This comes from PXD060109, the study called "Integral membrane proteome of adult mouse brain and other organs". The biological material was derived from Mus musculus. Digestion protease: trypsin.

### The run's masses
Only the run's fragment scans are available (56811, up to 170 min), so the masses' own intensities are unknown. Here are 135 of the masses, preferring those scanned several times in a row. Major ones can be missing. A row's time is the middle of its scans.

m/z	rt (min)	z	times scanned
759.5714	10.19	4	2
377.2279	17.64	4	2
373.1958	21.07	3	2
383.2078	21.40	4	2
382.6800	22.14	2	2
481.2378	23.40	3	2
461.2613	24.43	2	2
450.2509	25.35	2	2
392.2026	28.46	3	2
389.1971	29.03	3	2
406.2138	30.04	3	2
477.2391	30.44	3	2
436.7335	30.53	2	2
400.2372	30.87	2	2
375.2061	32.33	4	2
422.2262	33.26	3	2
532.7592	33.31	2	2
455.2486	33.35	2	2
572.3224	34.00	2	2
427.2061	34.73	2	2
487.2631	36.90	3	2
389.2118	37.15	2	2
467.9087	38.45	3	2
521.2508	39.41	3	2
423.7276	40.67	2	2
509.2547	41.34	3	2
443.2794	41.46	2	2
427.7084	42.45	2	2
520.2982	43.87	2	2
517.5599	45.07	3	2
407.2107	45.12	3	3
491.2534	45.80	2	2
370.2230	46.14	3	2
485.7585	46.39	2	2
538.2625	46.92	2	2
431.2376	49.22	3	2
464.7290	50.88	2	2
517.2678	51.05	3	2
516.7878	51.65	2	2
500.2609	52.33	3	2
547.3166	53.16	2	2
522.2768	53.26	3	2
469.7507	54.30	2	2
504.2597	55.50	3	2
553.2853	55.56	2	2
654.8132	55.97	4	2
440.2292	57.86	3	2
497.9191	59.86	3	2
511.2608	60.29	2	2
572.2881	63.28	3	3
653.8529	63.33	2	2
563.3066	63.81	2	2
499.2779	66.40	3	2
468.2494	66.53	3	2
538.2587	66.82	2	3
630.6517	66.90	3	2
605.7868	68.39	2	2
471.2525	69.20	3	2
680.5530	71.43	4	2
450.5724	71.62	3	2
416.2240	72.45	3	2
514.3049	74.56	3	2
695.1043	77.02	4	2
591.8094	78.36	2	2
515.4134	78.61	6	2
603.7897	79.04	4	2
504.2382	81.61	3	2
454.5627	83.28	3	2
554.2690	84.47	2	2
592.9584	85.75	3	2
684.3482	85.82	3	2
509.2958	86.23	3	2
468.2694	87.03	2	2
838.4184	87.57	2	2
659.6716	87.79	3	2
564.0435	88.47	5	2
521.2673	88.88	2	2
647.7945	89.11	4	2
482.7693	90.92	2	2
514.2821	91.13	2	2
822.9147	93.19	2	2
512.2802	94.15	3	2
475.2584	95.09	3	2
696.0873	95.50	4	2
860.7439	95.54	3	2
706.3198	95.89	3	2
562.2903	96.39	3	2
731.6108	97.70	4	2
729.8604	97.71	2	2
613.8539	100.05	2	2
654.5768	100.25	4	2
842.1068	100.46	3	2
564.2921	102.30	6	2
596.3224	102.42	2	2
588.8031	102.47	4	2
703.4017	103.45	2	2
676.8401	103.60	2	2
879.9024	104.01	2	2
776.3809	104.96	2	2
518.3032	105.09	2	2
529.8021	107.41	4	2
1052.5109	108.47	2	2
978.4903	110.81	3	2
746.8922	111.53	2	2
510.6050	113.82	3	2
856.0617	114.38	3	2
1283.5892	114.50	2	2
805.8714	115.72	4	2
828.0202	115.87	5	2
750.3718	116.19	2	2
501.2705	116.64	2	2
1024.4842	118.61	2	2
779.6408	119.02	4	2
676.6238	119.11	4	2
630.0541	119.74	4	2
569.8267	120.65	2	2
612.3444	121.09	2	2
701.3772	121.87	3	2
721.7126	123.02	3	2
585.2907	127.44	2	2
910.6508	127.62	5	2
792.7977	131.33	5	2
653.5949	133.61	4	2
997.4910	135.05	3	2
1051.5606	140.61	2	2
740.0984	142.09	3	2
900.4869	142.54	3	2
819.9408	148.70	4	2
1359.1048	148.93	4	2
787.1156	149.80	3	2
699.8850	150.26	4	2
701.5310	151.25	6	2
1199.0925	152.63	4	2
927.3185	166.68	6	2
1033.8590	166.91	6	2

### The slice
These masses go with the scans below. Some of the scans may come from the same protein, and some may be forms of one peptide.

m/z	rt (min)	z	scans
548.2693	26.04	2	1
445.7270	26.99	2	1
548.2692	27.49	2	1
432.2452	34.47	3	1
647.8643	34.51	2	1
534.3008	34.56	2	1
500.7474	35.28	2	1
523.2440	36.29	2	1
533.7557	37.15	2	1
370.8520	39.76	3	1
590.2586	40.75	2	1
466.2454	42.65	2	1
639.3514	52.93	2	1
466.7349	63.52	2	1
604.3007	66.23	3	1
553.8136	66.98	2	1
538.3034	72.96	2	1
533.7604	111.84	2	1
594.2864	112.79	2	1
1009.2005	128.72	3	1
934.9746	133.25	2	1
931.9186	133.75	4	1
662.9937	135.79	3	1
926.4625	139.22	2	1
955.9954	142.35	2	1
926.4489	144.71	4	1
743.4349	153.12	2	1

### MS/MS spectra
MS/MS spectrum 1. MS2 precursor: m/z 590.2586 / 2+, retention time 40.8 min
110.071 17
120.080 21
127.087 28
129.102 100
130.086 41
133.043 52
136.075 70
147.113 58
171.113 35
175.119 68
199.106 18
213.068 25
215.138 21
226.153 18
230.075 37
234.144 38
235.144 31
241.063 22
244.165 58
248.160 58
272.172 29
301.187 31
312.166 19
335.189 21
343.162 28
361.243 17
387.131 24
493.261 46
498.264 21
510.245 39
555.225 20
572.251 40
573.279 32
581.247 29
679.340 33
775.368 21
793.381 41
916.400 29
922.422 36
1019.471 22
Rank 1: C(+57.02)PENWGTTSK - 99%
Source protein: Macrophage mannose receptor 1 (Mrc1, Q61830)
Identified fragments: y1-H2O 129.10; y1-NH3 130.09; a1 133.04; y1 147.11; y2 234.14; y3 335.19; b3 387.13; y5 493.26; y9^2 510.25; precursor-H2O^2 581.25; y6 679.34; y7-H2O 775.37; y7 793.38; y8 922.42; y9 1019.47

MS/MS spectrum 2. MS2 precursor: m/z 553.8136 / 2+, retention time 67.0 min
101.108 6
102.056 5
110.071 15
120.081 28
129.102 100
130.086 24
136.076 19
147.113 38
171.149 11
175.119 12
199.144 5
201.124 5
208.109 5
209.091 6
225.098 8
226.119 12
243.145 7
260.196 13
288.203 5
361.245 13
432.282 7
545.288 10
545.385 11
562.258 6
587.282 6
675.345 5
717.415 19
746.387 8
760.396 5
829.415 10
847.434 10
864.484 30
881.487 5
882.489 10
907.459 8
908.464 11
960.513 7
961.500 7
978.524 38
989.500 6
Rank 1: KNFGDLATIK - 99%
Source protein: Macrophage mannose receptor 1 (Mrc1, Q61830)
Identified fragments: a1 101.11; imm F 120.08; y1-H2O 129.10; y1-NH3 130.09; y1 147.11; b2-NH3 226.12; b2 243.15; y2 260.20; y3 361.25; y4 432.28; b5 562.26; b6 675.35; y7 717.42; b7 746.39; b8-H2O 829.42; b8 847.43; y8 864.48; b9 960.51; y9-NH3 961.50; y9 978.52

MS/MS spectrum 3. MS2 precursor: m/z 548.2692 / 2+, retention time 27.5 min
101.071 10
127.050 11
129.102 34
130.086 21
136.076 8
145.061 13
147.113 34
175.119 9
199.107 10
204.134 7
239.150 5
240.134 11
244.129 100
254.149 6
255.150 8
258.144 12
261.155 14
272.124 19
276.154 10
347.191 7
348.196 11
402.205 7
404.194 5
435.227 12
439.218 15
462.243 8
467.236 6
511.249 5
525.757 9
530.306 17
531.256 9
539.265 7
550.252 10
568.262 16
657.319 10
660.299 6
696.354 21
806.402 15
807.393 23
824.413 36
Rank 1: (+57.02)-DVQKEYEK - 75%; alternatively D(+57.02)VQKEYEK - 15%
The site of the modification is ambiguous.
Source protein: Sarcolemmal membrane-associated protein (Slmap, Q3URD3)
Identified fragments, taking the likeliest candidate: imm Q 101.07; y1-H2O 129.10; y1-NH3 130.09; imm Y 136.08; a1 145.06; y1 147.11; a2 244.13; y2-H2O 258.14; b2 272.12; y2 276.15; y6-NH3^2 404.19; y3 439.22; y7^2 462.24; b4-NH3 511.25; precursor-H2O^2 539.27; y4-H2O 550.25; y4 568.26; b5 657.32; y5 696.35; y6-H2O 806.40; y6-NH3 807.39; y6 824.41

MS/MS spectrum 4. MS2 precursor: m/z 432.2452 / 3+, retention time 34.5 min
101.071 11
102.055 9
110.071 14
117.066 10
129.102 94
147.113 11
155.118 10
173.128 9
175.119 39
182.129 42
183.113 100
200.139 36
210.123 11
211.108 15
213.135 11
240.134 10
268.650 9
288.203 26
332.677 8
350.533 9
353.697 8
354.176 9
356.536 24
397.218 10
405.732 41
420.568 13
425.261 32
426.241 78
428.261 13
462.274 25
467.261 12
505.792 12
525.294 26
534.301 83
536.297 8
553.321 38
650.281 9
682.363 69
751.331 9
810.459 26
Rank 1: QVGSLKEQHLR - 99%
Source protein: Sarcolemmal membrane-associated protein (Slmap, Q3URD3)
Identified fragments: a1 101.07; imm E 102.06; imm H 110.07; y1 175.12; a2 200.14; b2-H2O 210.12; b2-NH3 211.11; y3^2 213.14; y4-NH3^2 268.65; y2 288.20; y5-H2O^2 332.68; b4-H2O 354.18; y9^3 356.54; y6-NH3^2 397.22; y6^2 405.73; y3 425.26; precursor-H2O^3 426.24; y7^2 462.27; b5-H2O 467.26; y8^2 505.79; y9-H2O^2 525.29; y9^2 534.30; y4-NH3 536.30; y4 553.32; y5 682.36; y6 810.46

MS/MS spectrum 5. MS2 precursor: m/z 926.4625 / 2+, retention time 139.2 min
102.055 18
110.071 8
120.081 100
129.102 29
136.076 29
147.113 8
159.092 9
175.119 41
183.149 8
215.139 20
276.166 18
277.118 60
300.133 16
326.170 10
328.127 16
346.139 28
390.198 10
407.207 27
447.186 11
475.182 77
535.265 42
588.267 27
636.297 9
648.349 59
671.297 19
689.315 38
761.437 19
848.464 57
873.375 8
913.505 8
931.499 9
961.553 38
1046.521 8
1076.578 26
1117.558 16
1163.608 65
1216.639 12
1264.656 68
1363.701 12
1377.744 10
Rank 1: (-17.03)-QSFELTSDLSILQMTR - 99%
Source protein: Sarcolemmal membrane-associated protein (Slmap, Q3URD3)
Identified fragments: imm E 102.06; imm F 120.08; y1 175.12; internal-LT 215.14; y2 276.17; internal-FE 277.12; b3-H2O 328.13; b3 346.14; y3 407.21; a4 447.19; b4 475.18; y4 535.27; b5 588.27; y5 648.35; b6-H2O 671.30; b6 689.32; y6 761.44; y7 848.46; y8 961.55; y9 1076.58; y10 1163.61; y11 1264.66; y12 1377.74

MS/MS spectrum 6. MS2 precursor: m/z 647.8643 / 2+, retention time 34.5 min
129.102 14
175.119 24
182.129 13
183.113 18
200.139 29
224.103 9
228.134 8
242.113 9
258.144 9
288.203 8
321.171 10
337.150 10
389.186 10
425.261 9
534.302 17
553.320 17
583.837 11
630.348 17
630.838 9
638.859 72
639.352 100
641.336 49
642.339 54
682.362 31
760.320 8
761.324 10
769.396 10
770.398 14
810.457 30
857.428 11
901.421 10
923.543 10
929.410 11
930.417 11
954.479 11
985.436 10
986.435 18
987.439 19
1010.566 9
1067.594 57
Same neutral mass as scan 4, at another charge and at about the same time. Shared peaks include scan 4's y1, y2, y3, y4, y5, y6 and y9^2.
Rank 1: QVGSLKEQHLR - 99%
Source protein: Sarcolemmal membrane-associated protein (Slmap, Q3URD3)
Identified fragments: y1 175.12; a2 200.14; b2 228.13; internal-KE 258.14; y2 288.20; y3 425.26; y9^2 534.30; y4 553.32; y10^2 583.84; precursor-H2O^2 638.86; precursor-NH3^2 639.35; y5 682.36; y6 810.46; y7 923.54; y8 1010.57; y9 1067.59

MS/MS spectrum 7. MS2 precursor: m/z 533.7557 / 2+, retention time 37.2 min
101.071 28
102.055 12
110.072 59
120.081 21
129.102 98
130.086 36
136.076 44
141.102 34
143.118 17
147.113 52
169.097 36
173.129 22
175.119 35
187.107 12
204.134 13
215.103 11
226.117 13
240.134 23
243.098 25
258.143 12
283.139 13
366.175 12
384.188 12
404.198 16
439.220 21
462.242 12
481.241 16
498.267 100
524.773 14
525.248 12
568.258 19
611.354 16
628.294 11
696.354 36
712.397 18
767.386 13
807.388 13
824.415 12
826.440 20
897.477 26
Rank 1: (+27.99)-DVQKEYEK - 85%; alternatively none of these - 15%
Source protein: Sarcolemmal membrane-associated protein (Slmap, Q3URD3)
Identified fragments: imm Q 101.07; imm E 102.06; y1-H2O 129.10; y1-NH3 130.09; imm Y 136.08; y1 147.11; a2 215.10; b2 243.10; y2-H2O 258.14; y6-NH3^2 404.20; y3 439.22; y7^2 462.24; b4-H2O 481.24; precursor-NH3^2 525.25; y4 568.26; b5 628.29; y5 696.35; y6-NH3 807.39; y6 824.42

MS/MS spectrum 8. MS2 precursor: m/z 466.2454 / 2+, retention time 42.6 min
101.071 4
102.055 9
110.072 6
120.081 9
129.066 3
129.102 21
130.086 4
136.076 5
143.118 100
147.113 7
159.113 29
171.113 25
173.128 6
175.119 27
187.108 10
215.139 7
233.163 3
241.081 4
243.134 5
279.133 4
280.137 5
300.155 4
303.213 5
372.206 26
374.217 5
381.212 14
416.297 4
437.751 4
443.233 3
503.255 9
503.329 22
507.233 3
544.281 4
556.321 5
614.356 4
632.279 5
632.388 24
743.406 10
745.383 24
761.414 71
Rank 1: SVLEEAQR - 95%
Source protein: Oxysterol-binding protein-related protein 5 (Osbpl5, Q9ER64)
Identified fragments: imm Q 101.07; imm E 102.06; a2 159.11; y1 175.12; b2 187.11; y3 374.22; y4 503.26; y6 745.38

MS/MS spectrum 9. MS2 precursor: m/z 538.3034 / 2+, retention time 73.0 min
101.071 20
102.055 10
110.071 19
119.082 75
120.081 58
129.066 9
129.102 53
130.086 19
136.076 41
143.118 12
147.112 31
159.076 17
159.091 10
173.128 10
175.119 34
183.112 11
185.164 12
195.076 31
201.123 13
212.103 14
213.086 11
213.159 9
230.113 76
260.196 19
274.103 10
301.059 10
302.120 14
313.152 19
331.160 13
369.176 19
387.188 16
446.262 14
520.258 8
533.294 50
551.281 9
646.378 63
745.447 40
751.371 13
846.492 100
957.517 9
Rank 1: TQTVLSE(+57.02)LK - 90%
Source protein: Sarcolemmal membrane-associated protein (Slmap, Q3URD3)
Identified fragments: imm Q 101.07; y1-H2O 129.10; y1-NH3 130.09; y1 147.11; internal-TV-CO 173.13; internal-TV-H2O 183.11; internal-VL-CO 185.16; internal-TV 201.12; b2-H2O 212.10; b2-NH3 213.09; internal-VL 213.16; b2 230.11; y2 260.20; internal-SE(+57.02) 274.10; b3-H2O 313.15; b3 331.16; internal-LSE(+57.02)-H2O 369.18; internal-LSE(+57.02) 387.19; y3 446.26; y4 533.29; y5 646.38; y6 745.45; y7 846.49; y8-NH3 957.52

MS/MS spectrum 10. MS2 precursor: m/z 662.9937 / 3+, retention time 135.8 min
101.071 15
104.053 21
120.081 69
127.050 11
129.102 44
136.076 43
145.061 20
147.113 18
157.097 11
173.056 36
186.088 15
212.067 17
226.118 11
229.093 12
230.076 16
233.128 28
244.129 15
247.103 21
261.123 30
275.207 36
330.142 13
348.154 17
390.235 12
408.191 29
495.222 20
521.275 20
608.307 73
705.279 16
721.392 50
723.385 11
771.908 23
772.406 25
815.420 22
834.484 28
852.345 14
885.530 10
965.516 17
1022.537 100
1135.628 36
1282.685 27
Rank 1: N(+0.98)GGQSPYFIGMLISMDKK - 95%
Source protein: Macrophage mannose receptor 1 (Mrc1, Q61830)
Identified fragments: imm Q 101.07; imm M 104.05; imm F 120.08; y1-H2O 129.10; imm Y 136.08; a2 145.06; y1 147.11; b2 173.06; internal-GQ 186.09; b3-H2O 212.07; b3 230.08; internal-PY-CO 233.13; internal-DK 244.13; internal-PY 261.12; y2 275.21; internal-GGQS 330.14; internal-SPY 348.15; y3 390.24; internal-PYF 408.19; internal-SPYF 495.22; y4 521.28; y5 608.31; b7 705.28; y6 721.39; y12^2 723.39; y13^2 771.91; y13^2+i 772.41; y14^2 815.42; y7 834.48; b8 852.35; y8 965.52; y9 1022.54; y10 1135.63; y11 1282.69

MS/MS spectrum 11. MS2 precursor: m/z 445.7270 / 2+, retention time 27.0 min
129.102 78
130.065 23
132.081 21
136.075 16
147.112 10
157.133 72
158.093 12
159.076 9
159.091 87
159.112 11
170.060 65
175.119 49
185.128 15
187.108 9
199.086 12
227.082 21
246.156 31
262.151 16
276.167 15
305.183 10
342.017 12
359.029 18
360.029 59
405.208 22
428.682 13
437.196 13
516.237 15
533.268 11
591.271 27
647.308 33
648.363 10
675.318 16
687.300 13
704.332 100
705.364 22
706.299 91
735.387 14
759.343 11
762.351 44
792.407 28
Rank 1: KSWQDAR - 99%
Source protein: Macrophage mannose receptor 1 (Mrc1, Q61830)
Identified fragments: y1-NH3 158.09; imm W 159.09; y1 175.12; y2 246.16; y5 675.32; y6 762.35
Looks chimeric with: WGNQTER (2+, m/z 445.71): y3 405.21; y4 533.27; y5 647.31; y6 704.33

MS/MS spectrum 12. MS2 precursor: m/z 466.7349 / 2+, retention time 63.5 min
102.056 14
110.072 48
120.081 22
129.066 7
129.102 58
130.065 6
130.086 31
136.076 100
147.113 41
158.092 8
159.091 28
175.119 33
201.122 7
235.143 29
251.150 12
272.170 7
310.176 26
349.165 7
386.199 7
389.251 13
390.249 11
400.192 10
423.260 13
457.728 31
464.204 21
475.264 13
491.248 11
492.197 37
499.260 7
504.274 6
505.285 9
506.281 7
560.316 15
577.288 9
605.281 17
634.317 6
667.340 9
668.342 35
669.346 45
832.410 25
Rank 1: EGWHLYK - 99%
Source protein: Macrophage mannose receptor 1 (Mrc1, Q61830)
Identified fragments: a1 102.06; imm H 110.07; y1-H2O 129.10; y1-NH3 130.09; imm Y 136.08; y1 147.11; imm W 159.09; internal-HL 251.15; y2 310.18; y3 423.26; precursor-H2O^2 457.73; b4-H2O 492.20; y4 560.32; b5-H2O 605.28

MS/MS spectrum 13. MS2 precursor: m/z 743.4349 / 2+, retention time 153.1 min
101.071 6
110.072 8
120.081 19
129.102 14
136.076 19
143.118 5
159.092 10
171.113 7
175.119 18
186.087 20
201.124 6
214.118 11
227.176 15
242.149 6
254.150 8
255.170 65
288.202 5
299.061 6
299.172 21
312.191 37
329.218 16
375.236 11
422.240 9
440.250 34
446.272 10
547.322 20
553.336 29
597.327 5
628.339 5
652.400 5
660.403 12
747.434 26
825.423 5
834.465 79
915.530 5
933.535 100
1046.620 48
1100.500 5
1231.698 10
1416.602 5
Rank 1: (+27.99)-LIGQIVSSITASLR - 85%; alternatively none of these - 15%
Source protein: Tubulin alpha-1A chain (Tuba1a, P68369) (or a close relative)
Identified fragments: imm Q 101.07; internal-IG-CO 143.12; internal-IG 171.11; y1 175.12; internal-GQ 186.09; internal-SI 201.12; a2 227.18; internal-QI 242.15; b2 255.17; y2 288.20; internal-IGQ 299.17; b3 312.19; y3 375.24; b4-H2O 422.24; b4 440.25; y4 446.27; y5 547.32; b5 553.34; b6 652.40; y6 660.40; y7 747.43; y8 834.47; y9-H2O 915.53; y9 933.54; y10 1046.62; y12 1231.70

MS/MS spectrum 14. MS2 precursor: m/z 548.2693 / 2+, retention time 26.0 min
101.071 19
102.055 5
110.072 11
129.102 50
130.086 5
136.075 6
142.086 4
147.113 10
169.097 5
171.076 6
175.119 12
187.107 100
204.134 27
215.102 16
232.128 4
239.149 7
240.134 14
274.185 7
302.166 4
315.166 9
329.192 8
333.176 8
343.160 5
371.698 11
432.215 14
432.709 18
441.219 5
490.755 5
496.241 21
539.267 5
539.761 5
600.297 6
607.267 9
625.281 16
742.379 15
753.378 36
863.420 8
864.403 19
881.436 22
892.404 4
Rank 1: DVQKEYE(+57.02)K - 65%; alternatively DVQKEYEK(+57.02) - 10%; alternatively none of these - 25%
The site of the modification is ambiguous.
Source protein: Sarcolemmal membrane-associated protein (Slmap, Q3URD3), if the peptide is right
Identified fragments, taking the likeliest candidate: imm Q 101.07; imm E 102.06; y1-H2O 129.10; y1-NH3 130.09; imm Y 136.08; y1 147.11; a2 187.11; b2 215.10; a3 315.17; y2 333.18; b3 343.16; y6-H2O^2 432.22; y6-NH3^2 432.71; y6^2 441.22; y7^2 490.76; y3 496.24; precursor-H2O^2 539.27; precursor-NH3^2 539.76; b5 600.30; y4-H2O 607.27; y4 625.28; y5 753.38; y6-H2O 863.42; y6-NH3 864.40; y6 881.44

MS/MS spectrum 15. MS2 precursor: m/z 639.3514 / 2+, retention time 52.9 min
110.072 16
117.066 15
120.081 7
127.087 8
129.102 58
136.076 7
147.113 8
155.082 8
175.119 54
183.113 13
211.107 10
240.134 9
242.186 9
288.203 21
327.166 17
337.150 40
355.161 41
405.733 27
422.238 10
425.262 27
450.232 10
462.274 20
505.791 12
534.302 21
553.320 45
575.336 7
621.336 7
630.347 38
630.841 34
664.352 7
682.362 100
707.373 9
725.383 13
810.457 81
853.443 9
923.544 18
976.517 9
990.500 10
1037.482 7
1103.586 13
Compared with scan 4, this peptide measures about 17.03 Da lighter. Shared peaks include scan 4's y3, y4, y5, y6, y6^2, y7^2, y8^2 and y9^2.
Rank 1: (-17.03)-QVGSLKEQHLR - 99%
Source protein: Sarcolemmal membrane-associated protein (Slmap, Q3URD3)
Identified fragments: imm H 110.07; y1 175.12; a2 183.11; b2 211.11; a3 240.13; internal-LK 242.19; y2 288.20; a4 327.17; b4-H2O 337.15; b4 355.16; y6^2 405.73; y3 425.26; b5-H2O 450.23; y7^2 462.27; y8^2 505.79; y9^2 534.30; y4 553.32; precursor-H2O^2 630.35; precursor-NH3^2 630.84; y5-H2O 664.35; y5 682.36; b7-H2O 707.37; b7 725.38; y6 810.46; b8 853.44; y7 923.54; b9 990.50; b10 1103.59

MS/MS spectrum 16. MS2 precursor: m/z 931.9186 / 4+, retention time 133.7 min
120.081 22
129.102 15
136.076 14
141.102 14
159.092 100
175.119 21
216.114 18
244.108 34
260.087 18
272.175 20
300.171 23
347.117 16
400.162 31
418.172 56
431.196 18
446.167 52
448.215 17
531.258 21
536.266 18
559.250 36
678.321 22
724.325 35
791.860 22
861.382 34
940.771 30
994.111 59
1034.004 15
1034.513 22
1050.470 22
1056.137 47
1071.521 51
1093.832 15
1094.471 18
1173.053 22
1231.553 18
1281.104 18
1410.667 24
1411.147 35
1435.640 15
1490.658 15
Rank 1: SDGWLWC(+57.02)GTTTDYDKDKLFGFC(+57.02)PLHFEGSER - 99%
Source protein: Macrophage mannose receptor 1 (Mrc1, Q61830)
Identified fragments: imm F 120.08; imm Y 136.08; imm W 159.09; y1 175.12; internal-GW-CO 216.11; internal-GW 244.11; b3 260.09; internal-WL-CO 272.18; internal-WL 300.17; internal-WC(+57.02) 347.12; a4 418.17; y7^2 431.20; b4 446.17; y4 448.22; a5 531.26; y9^2 536.27; b5 559.25; y6 724.33; y13^2 791.86; y7 861.38; y24^3 940.77; y25^3 994.11; y17^2 1034.00; y17^2+i 1034.51; y26^3 1056.14; y9 1071.52; y27^3 1093.83; y19^2 1173.05; y10 1231.55; y12 1435.64; y25^2 1490.66

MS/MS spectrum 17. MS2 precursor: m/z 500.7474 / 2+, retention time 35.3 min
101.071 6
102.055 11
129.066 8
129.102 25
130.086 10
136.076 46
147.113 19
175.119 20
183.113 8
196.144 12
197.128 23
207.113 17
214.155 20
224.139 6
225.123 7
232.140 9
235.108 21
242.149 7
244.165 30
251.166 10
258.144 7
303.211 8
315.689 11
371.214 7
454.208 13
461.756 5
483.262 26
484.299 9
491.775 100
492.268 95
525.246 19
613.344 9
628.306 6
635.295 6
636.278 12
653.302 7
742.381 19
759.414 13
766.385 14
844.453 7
Rank 1: YALQAC(+47.98)RK - 90%
Source protein: Macrophage mannose receptor 1 (Mrc1, Q61830)
Identified fragments: imm Q 101.07; y1-H2O 129.10; y1-NH3 130.09; imm Y 136.08; y1 147.11; a2 207.11; b2 235.11; y2 303.21; y3 454.21; y4 525.25; y5-NH3 636.28; y5 653.30; y6 766.39

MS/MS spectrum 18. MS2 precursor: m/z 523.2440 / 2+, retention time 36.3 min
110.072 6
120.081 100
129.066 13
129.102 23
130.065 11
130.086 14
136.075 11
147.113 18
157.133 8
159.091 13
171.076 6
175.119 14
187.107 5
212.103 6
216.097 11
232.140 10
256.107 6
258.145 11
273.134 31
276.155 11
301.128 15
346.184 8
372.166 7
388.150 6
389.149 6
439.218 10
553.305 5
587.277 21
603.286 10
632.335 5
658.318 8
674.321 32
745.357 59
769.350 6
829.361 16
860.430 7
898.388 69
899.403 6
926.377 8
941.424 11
Rank 1: NWAAQEGNR - 99%
Source protein: Death domain-containing membrane protein NRADD (Nradd, Q8CJ26)
Identified fragments: imm W 159.09; y1 175.12; a2 273.13; b2 301.13; y3 346.18; b3 372.17; y5 603.29; y6 674.32; y7 745.36

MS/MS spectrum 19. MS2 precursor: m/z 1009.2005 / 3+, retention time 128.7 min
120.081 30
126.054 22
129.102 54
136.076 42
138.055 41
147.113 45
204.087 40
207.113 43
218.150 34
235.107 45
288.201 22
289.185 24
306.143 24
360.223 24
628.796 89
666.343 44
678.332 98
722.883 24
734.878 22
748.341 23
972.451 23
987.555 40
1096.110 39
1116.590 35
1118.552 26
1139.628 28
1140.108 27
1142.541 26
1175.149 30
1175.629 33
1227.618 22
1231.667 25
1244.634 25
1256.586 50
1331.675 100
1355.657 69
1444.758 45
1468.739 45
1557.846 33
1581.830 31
Rank 1: AYAEELASHGLNVILISQEEEKLQAAAK - 99%
Source protein: Inactive hydroxysteroid dehydrogenase-like protein 1 (Hsdl1, Q8BTX9)
Identified fragments: y1-H2O 129.10; imm Y 136.08; y1 147.11; a2 207.11; y2 218.15; b2 235.11; y3 289.19; b3 306.14; y4 360.22; b12^2 628.80; y12^2 666.34; b13^2 678.33; y13^2 722.88; b14^2 734.88; b7 748.34; b9 972.45; y9 987.56; y20^2 1096.11; y10 1116.59; y21^2 1139.63; b11 1142.54; y22^2 1175.15; y11-NH3 1227.62; y23^2 1231.67; y11 1244.63; b12 1256.59; y12 1331.68; b13 1355.66; y13 1444.76; b14 1468.74; y14 1557.85; b15 1581.83

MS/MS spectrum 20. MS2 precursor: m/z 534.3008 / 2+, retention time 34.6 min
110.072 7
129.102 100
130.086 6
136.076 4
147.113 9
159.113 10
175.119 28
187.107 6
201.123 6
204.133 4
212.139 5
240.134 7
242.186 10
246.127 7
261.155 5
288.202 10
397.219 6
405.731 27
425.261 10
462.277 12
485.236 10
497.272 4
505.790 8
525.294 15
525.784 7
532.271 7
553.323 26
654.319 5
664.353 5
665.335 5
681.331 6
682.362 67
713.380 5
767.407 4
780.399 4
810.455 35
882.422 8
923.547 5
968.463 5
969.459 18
Relative to scan 4, this peptide measures about 227.13 Da lighter. Shared peaks include scan 4's y2, y3, y4, y5, y6, y6^2, y7^2 and y8^2.
Rank 1: GSLKEQHLR - 99%
Source protein: Sarcolemmal membrane-associated protein (Slmap, Q3URD3)
Identified fragments: imm H 110.07; y1 175.12; internal-SL 201.12; b3-H2O 240.13; internal-LK 242.19; y2 288.20; y6-NH3^2 397.22; y6^2 405.73; y3 425.26; y7^2 462.28; b5-H2O 497.27; y8^2 505.79; precursor-H2O^2 525.29; precursor-NH3^2 525.78; y4 553.32; y5-H2O 664.35; y5-NH3 665.34; y5 682.36; b7 780.40; y6 810.46; y7 923.55

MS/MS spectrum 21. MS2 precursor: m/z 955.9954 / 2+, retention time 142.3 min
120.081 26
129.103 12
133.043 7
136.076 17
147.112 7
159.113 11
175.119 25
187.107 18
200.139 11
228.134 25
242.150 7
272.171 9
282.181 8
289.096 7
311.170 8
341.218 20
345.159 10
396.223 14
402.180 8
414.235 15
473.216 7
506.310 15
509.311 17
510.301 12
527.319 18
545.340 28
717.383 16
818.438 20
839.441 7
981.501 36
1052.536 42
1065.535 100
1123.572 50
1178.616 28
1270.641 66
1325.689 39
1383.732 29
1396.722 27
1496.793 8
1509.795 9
Rank 1: LGAC(+57.02)LAFLPEAFDFIAR - 99%
Source protein: Deaminated glutathione amidase (Nit1, Q8VDK1)
Identified fragments: imm F 120.08; imm C(cam) 133.04; y1 175.12; b3 242.15; internal-GAC(+57.02) 289.10; internal-AC(+57.02)L 345.16; b4 402.18; y4 506.31; y7 839.44; y9 1065.54; y10 1178.62; y11 1325.69; y12 1396.72; y13 1509.80
Looks chimeric with: SVINLLFAAYTGDVSALR (2+, m/z 955.52): b2 187.11; b4 414.24; b5 527.32; y5 545.34; y7 717.38; y8 818.44; y9 981.50; y10 1052.54; y11 1123.57; y12 1270.64; y13 1383.73

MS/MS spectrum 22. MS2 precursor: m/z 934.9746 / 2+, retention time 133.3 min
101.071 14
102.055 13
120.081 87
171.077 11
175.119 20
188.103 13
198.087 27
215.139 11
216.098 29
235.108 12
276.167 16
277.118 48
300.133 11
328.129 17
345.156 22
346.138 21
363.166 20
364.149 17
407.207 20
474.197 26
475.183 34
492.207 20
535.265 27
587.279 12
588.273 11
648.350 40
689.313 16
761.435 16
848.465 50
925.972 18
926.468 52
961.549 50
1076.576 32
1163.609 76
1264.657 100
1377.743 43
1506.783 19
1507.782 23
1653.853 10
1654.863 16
Against scan 5, the neutral mass is about 17.02 Da heavier. Recurring here: scan 5's y5, y6, y7, y8, y9, y10, y11 and y12. Moved by the same mass: that scan's b3 to 363.17, b4 to 492.21.
Rank 1: QSFELTSDLSILQMTR - 99%
Source protein: Sarcolemmal membrane-associated protein (Slmap, Q3URD3)
Identified fragments: a1 101.07; imm E 102.06; imm F 120.08; y1 175.12; a2 188.10; b2-H2O 198.09; internal-LT 215.14; b2 216.10; internal-SF 235.11; y2 276.17; internal-FE 277.12; b3-H2O 345.16; b3-NH3 346.14; b3 363.17; internal-SFE 364.15; y3 407.21; b4-H2O 474.20; b4-NH3 475.18; b4 492.21; y4 535.27; b5-H2O 587.28; y5 648.35; b6-NH3 689.31; y6 761.44; y7 848.47; precursor-H2O^2 925.97; precursor-NH3^2 926.47; y8 961.55; y9 1076.58; y10 1163.61; y11 1264.66; y12 1377.74; y13 1506.78; y13+i 1507.78; y14 1653.85; y14+i 1654.86

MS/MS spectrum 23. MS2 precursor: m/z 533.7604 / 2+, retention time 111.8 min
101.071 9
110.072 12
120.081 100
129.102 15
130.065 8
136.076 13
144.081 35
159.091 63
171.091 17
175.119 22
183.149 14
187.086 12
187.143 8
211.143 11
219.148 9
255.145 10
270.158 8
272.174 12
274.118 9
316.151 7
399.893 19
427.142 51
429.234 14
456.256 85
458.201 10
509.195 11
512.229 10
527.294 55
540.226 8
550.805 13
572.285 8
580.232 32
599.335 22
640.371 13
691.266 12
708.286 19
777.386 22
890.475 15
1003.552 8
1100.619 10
Rank 1: C(+39.99)PWLAPSPR - 70%; alternatively none of these - 30%
Source protein: Inactive hydroxysteroid dehydrogenase-like protein 1 (Hsdl1, Q8BTX9), if the peptide is right
Identified fragments: imm W 159.09; y1 175.12; y2-NH3 255.15; y2 272.17; b3 427.14; y4 456.26; a4 512.23; y5 527.29; b4 540.23; y6 640.37

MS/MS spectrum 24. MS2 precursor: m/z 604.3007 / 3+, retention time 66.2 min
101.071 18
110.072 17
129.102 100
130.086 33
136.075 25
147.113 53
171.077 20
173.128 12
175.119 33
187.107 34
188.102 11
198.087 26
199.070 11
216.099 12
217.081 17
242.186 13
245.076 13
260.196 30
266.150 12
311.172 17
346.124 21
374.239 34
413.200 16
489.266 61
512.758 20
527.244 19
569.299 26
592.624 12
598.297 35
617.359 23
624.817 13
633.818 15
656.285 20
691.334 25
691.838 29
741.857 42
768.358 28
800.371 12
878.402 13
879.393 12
Rank 1: QSITDELKQC(+47.98)KDNLK - 90%
Source protein: Sarcolemmal membrane-associated protein (Slmap, Q3URD3)
Identified fragments: a1 101.07; y1-H2O 129.10; y1-NH3 130.09; y1 147.11; a2 188.10; b2-H2O 198.09; b2-NH3 199.07; b2 216.10; internal-TD 217.08; y2-H2O 242.19; internal-DE 245.08; y2 260.20; b3-H2O 311.17; internal-TDE 346.12; y3 374.24; b4-NH3 413.20; y4 489.27; y8^2 512.76; b5-H2O 527.24; y9^2 569.30; precursor-H2O^3 598.30; y5 617.36; y10-H2O^2 624.82; y10^2 633.82; b6-H2O 656.29; y11^2 691.33; y11^2+i 691.84; y12^2 741.86; y6 768.36; y7-H2O 878.40; y7-NH3 879.39

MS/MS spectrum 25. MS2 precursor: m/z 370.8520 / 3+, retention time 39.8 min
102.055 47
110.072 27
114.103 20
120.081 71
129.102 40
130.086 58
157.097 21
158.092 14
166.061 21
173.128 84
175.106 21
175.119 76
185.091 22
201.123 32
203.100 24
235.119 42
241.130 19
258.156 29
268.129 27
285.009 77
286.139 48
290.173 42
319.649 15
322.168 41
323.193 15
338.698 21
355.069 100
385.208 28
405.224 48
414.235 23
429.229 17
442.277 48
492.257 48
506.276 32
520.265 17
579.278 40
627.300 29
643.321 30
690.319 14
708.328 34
Rank 1: TTTVESSVMR - 75%; alternatively none of these - 25%
Identified fragments: imm E 102.06; y1-NH3 158.09; a2 175.11; y1 175.12; b2-H2O 185.09; b2 203.10; b3-H2O 286.14; b4-H2O 385.21; y3 405.22; y4 492.26; y6-H2O 690.32; y6 708.33

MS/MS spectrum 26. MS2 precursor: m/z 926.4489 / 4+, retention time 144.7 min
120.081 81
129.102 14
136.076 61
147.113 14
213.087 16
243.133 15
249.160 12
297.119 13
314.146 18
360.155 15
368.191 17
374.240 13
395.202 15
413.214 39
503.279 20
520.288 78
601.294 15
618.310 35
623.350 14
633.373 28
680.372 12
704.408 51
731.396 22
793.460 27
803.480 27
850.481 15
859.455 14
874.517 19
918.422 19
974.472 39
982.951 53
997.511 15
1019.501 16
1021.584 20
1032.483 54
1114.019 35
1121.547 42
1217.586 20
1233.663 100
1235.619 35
Rank 1: IHHELNQFC(+47.98)SVHTLQEVYIELFDQIDENLK - 35%; alternatively none of these - 65%
Source protein: Erlin-2 (Erlin2, Q8BFZ9), if the peptide is right
Identified fragments: imm F 120.08; y1-H2O 129.10; imm Y 136.08; y1 147.11; internal-EL 243.13; y3 374.24; y4 503.28; y5-NH3 601.29; y5 618.31; y6 731.40; y7 859.46; b15^2 918.42; y8 974.47; b16^2 982.95; b8 1019.50; b17^2 1032.48; b18^2 1114.02; y9 1121.55; y10-NH3 1217.59

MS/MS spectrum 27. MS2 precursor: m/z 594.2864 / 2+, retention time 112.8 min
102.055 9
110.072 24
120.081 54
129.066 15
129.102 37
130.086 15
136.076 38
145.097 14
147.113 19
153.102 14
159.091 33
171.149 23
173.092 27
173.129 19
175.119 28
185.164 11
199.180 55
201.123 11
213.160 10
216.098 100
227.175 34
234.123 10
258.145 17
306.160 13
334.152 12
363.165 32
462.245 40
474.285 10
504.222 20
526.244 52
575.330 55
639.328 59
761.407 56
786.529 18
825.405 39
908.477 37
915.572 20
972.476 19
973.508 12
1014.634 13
Rank 1: TNFWIGM(+15.99)FR - 99%
Source protein: Macrophage mannose receptor 1 (Mrc1, Q61830)
Identified fragments: imm F 120.08; imm W 159.09; y1 175.12; b2 216.10; b3 363.17; y4-CH4SO 462.25; y4 526.24; y5-CH4SO 575.33; y5 639.33; y6-CH4SO 761.41; y6 825.41; y7-CH4SO 908.48; y7 972.48

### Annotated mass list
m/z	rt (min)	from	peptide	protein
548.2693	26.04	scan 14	DVQKEYE(+57.02)K (uncertain)	Slmap, if the peptide is right
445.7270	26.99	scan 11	KSWQDAR	Mrc1
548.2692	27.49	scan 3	(+57.02)-DVQKEYEK (site uncertain)	Slmap
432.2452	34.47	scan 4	QVGSLKEQHLR	Slmap
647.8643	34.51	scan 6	QVGSLKEQHLR	Slmap
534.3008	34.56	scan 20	GSLKEQHLR	Slmap
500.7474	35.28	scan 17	YALQAC(+47.98)RK	Mrc1
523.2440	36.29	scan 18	NWAAQEGNR	Nradd
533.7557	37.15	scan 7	(+27.99)-DVQKEYEK	Slmap
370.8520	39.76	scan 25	TTTVESSVMR (uncertain)	-
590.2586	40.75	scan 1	C(+57.02)PENWGTTSK	Mrc1
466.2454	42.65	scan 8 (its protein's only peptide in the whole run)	SVLEEAQR	Osbpl5 (rests on one peptide)
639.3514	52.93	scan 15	(-17.03)-QVGSLKEQHLR	Slmap
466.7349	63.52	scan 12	EGWHLYK	Mrc1
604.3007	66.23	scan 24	QSITDELKQC(+47.98)KDNLK	Slmap
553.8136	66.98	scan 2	KNFGDLATIK	Mrc1
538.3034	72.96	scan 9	TQTVLSE(+57.02)LK	Slmap
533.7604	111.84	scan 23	C(+39.99)PWLAPSPR (uncertain)	Hsdl1, if the peptide is right
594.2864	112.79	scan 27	TNFWIGM(+15.99)FR	Mrc1
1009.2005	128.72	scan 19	AYAEELASHGLNVILISQEEEKLQAAAK	Hsdl1
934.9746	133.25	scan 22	QSFELTSDLSILQMTR	Slmap
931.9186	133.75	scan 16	SDGWLWC(+57.02)GTTTDYDKDKLFGFC(+57.02)PLHFEGSER	Mrc1
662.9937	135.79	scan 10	N(+0.98)GGQSPYFIGMLISMDKK	Mrc1
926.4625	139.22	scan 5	(-17.03)-QSFELTSDLSILQMTR	Slmap
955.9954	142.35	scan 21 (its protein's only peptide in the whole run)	LGAC(+57.02)LAFLPEAFDFIAR	Nit1 (rests on one peptide)
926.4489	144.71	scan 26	IHHELNQFC(+47.98)SVHTLQEVYIELFDQIDENLK (only a guess)	Erlin2, if the peptide is right
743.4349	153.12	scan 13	(+27.99)-LIGQIVSSITASLR	Tuba1a (or a close relative)

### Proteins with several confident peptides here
- Scans 1, 2, 10, 11, 12, 16, 17 and 27: 8 peptides of Macrophage mannose receptor 1 (Mrc1, Q61830). These scans cover residues 188-218, 386-393, 646-655, 830-839, 854-871, 946-952, 967-973 and 1292-1300 of its 1456 residues.
- Scans 3, 4, 5, 6, 7, 9, 15, 20, 22 and 24: 6 peptides of Sarcolemmal membrane-associated protein (Slmap, Q3URD3). These scans cover residues 717-732, 738-748, 766-782 and 793-807 of its 845 residues. Scan 14 may belong here too.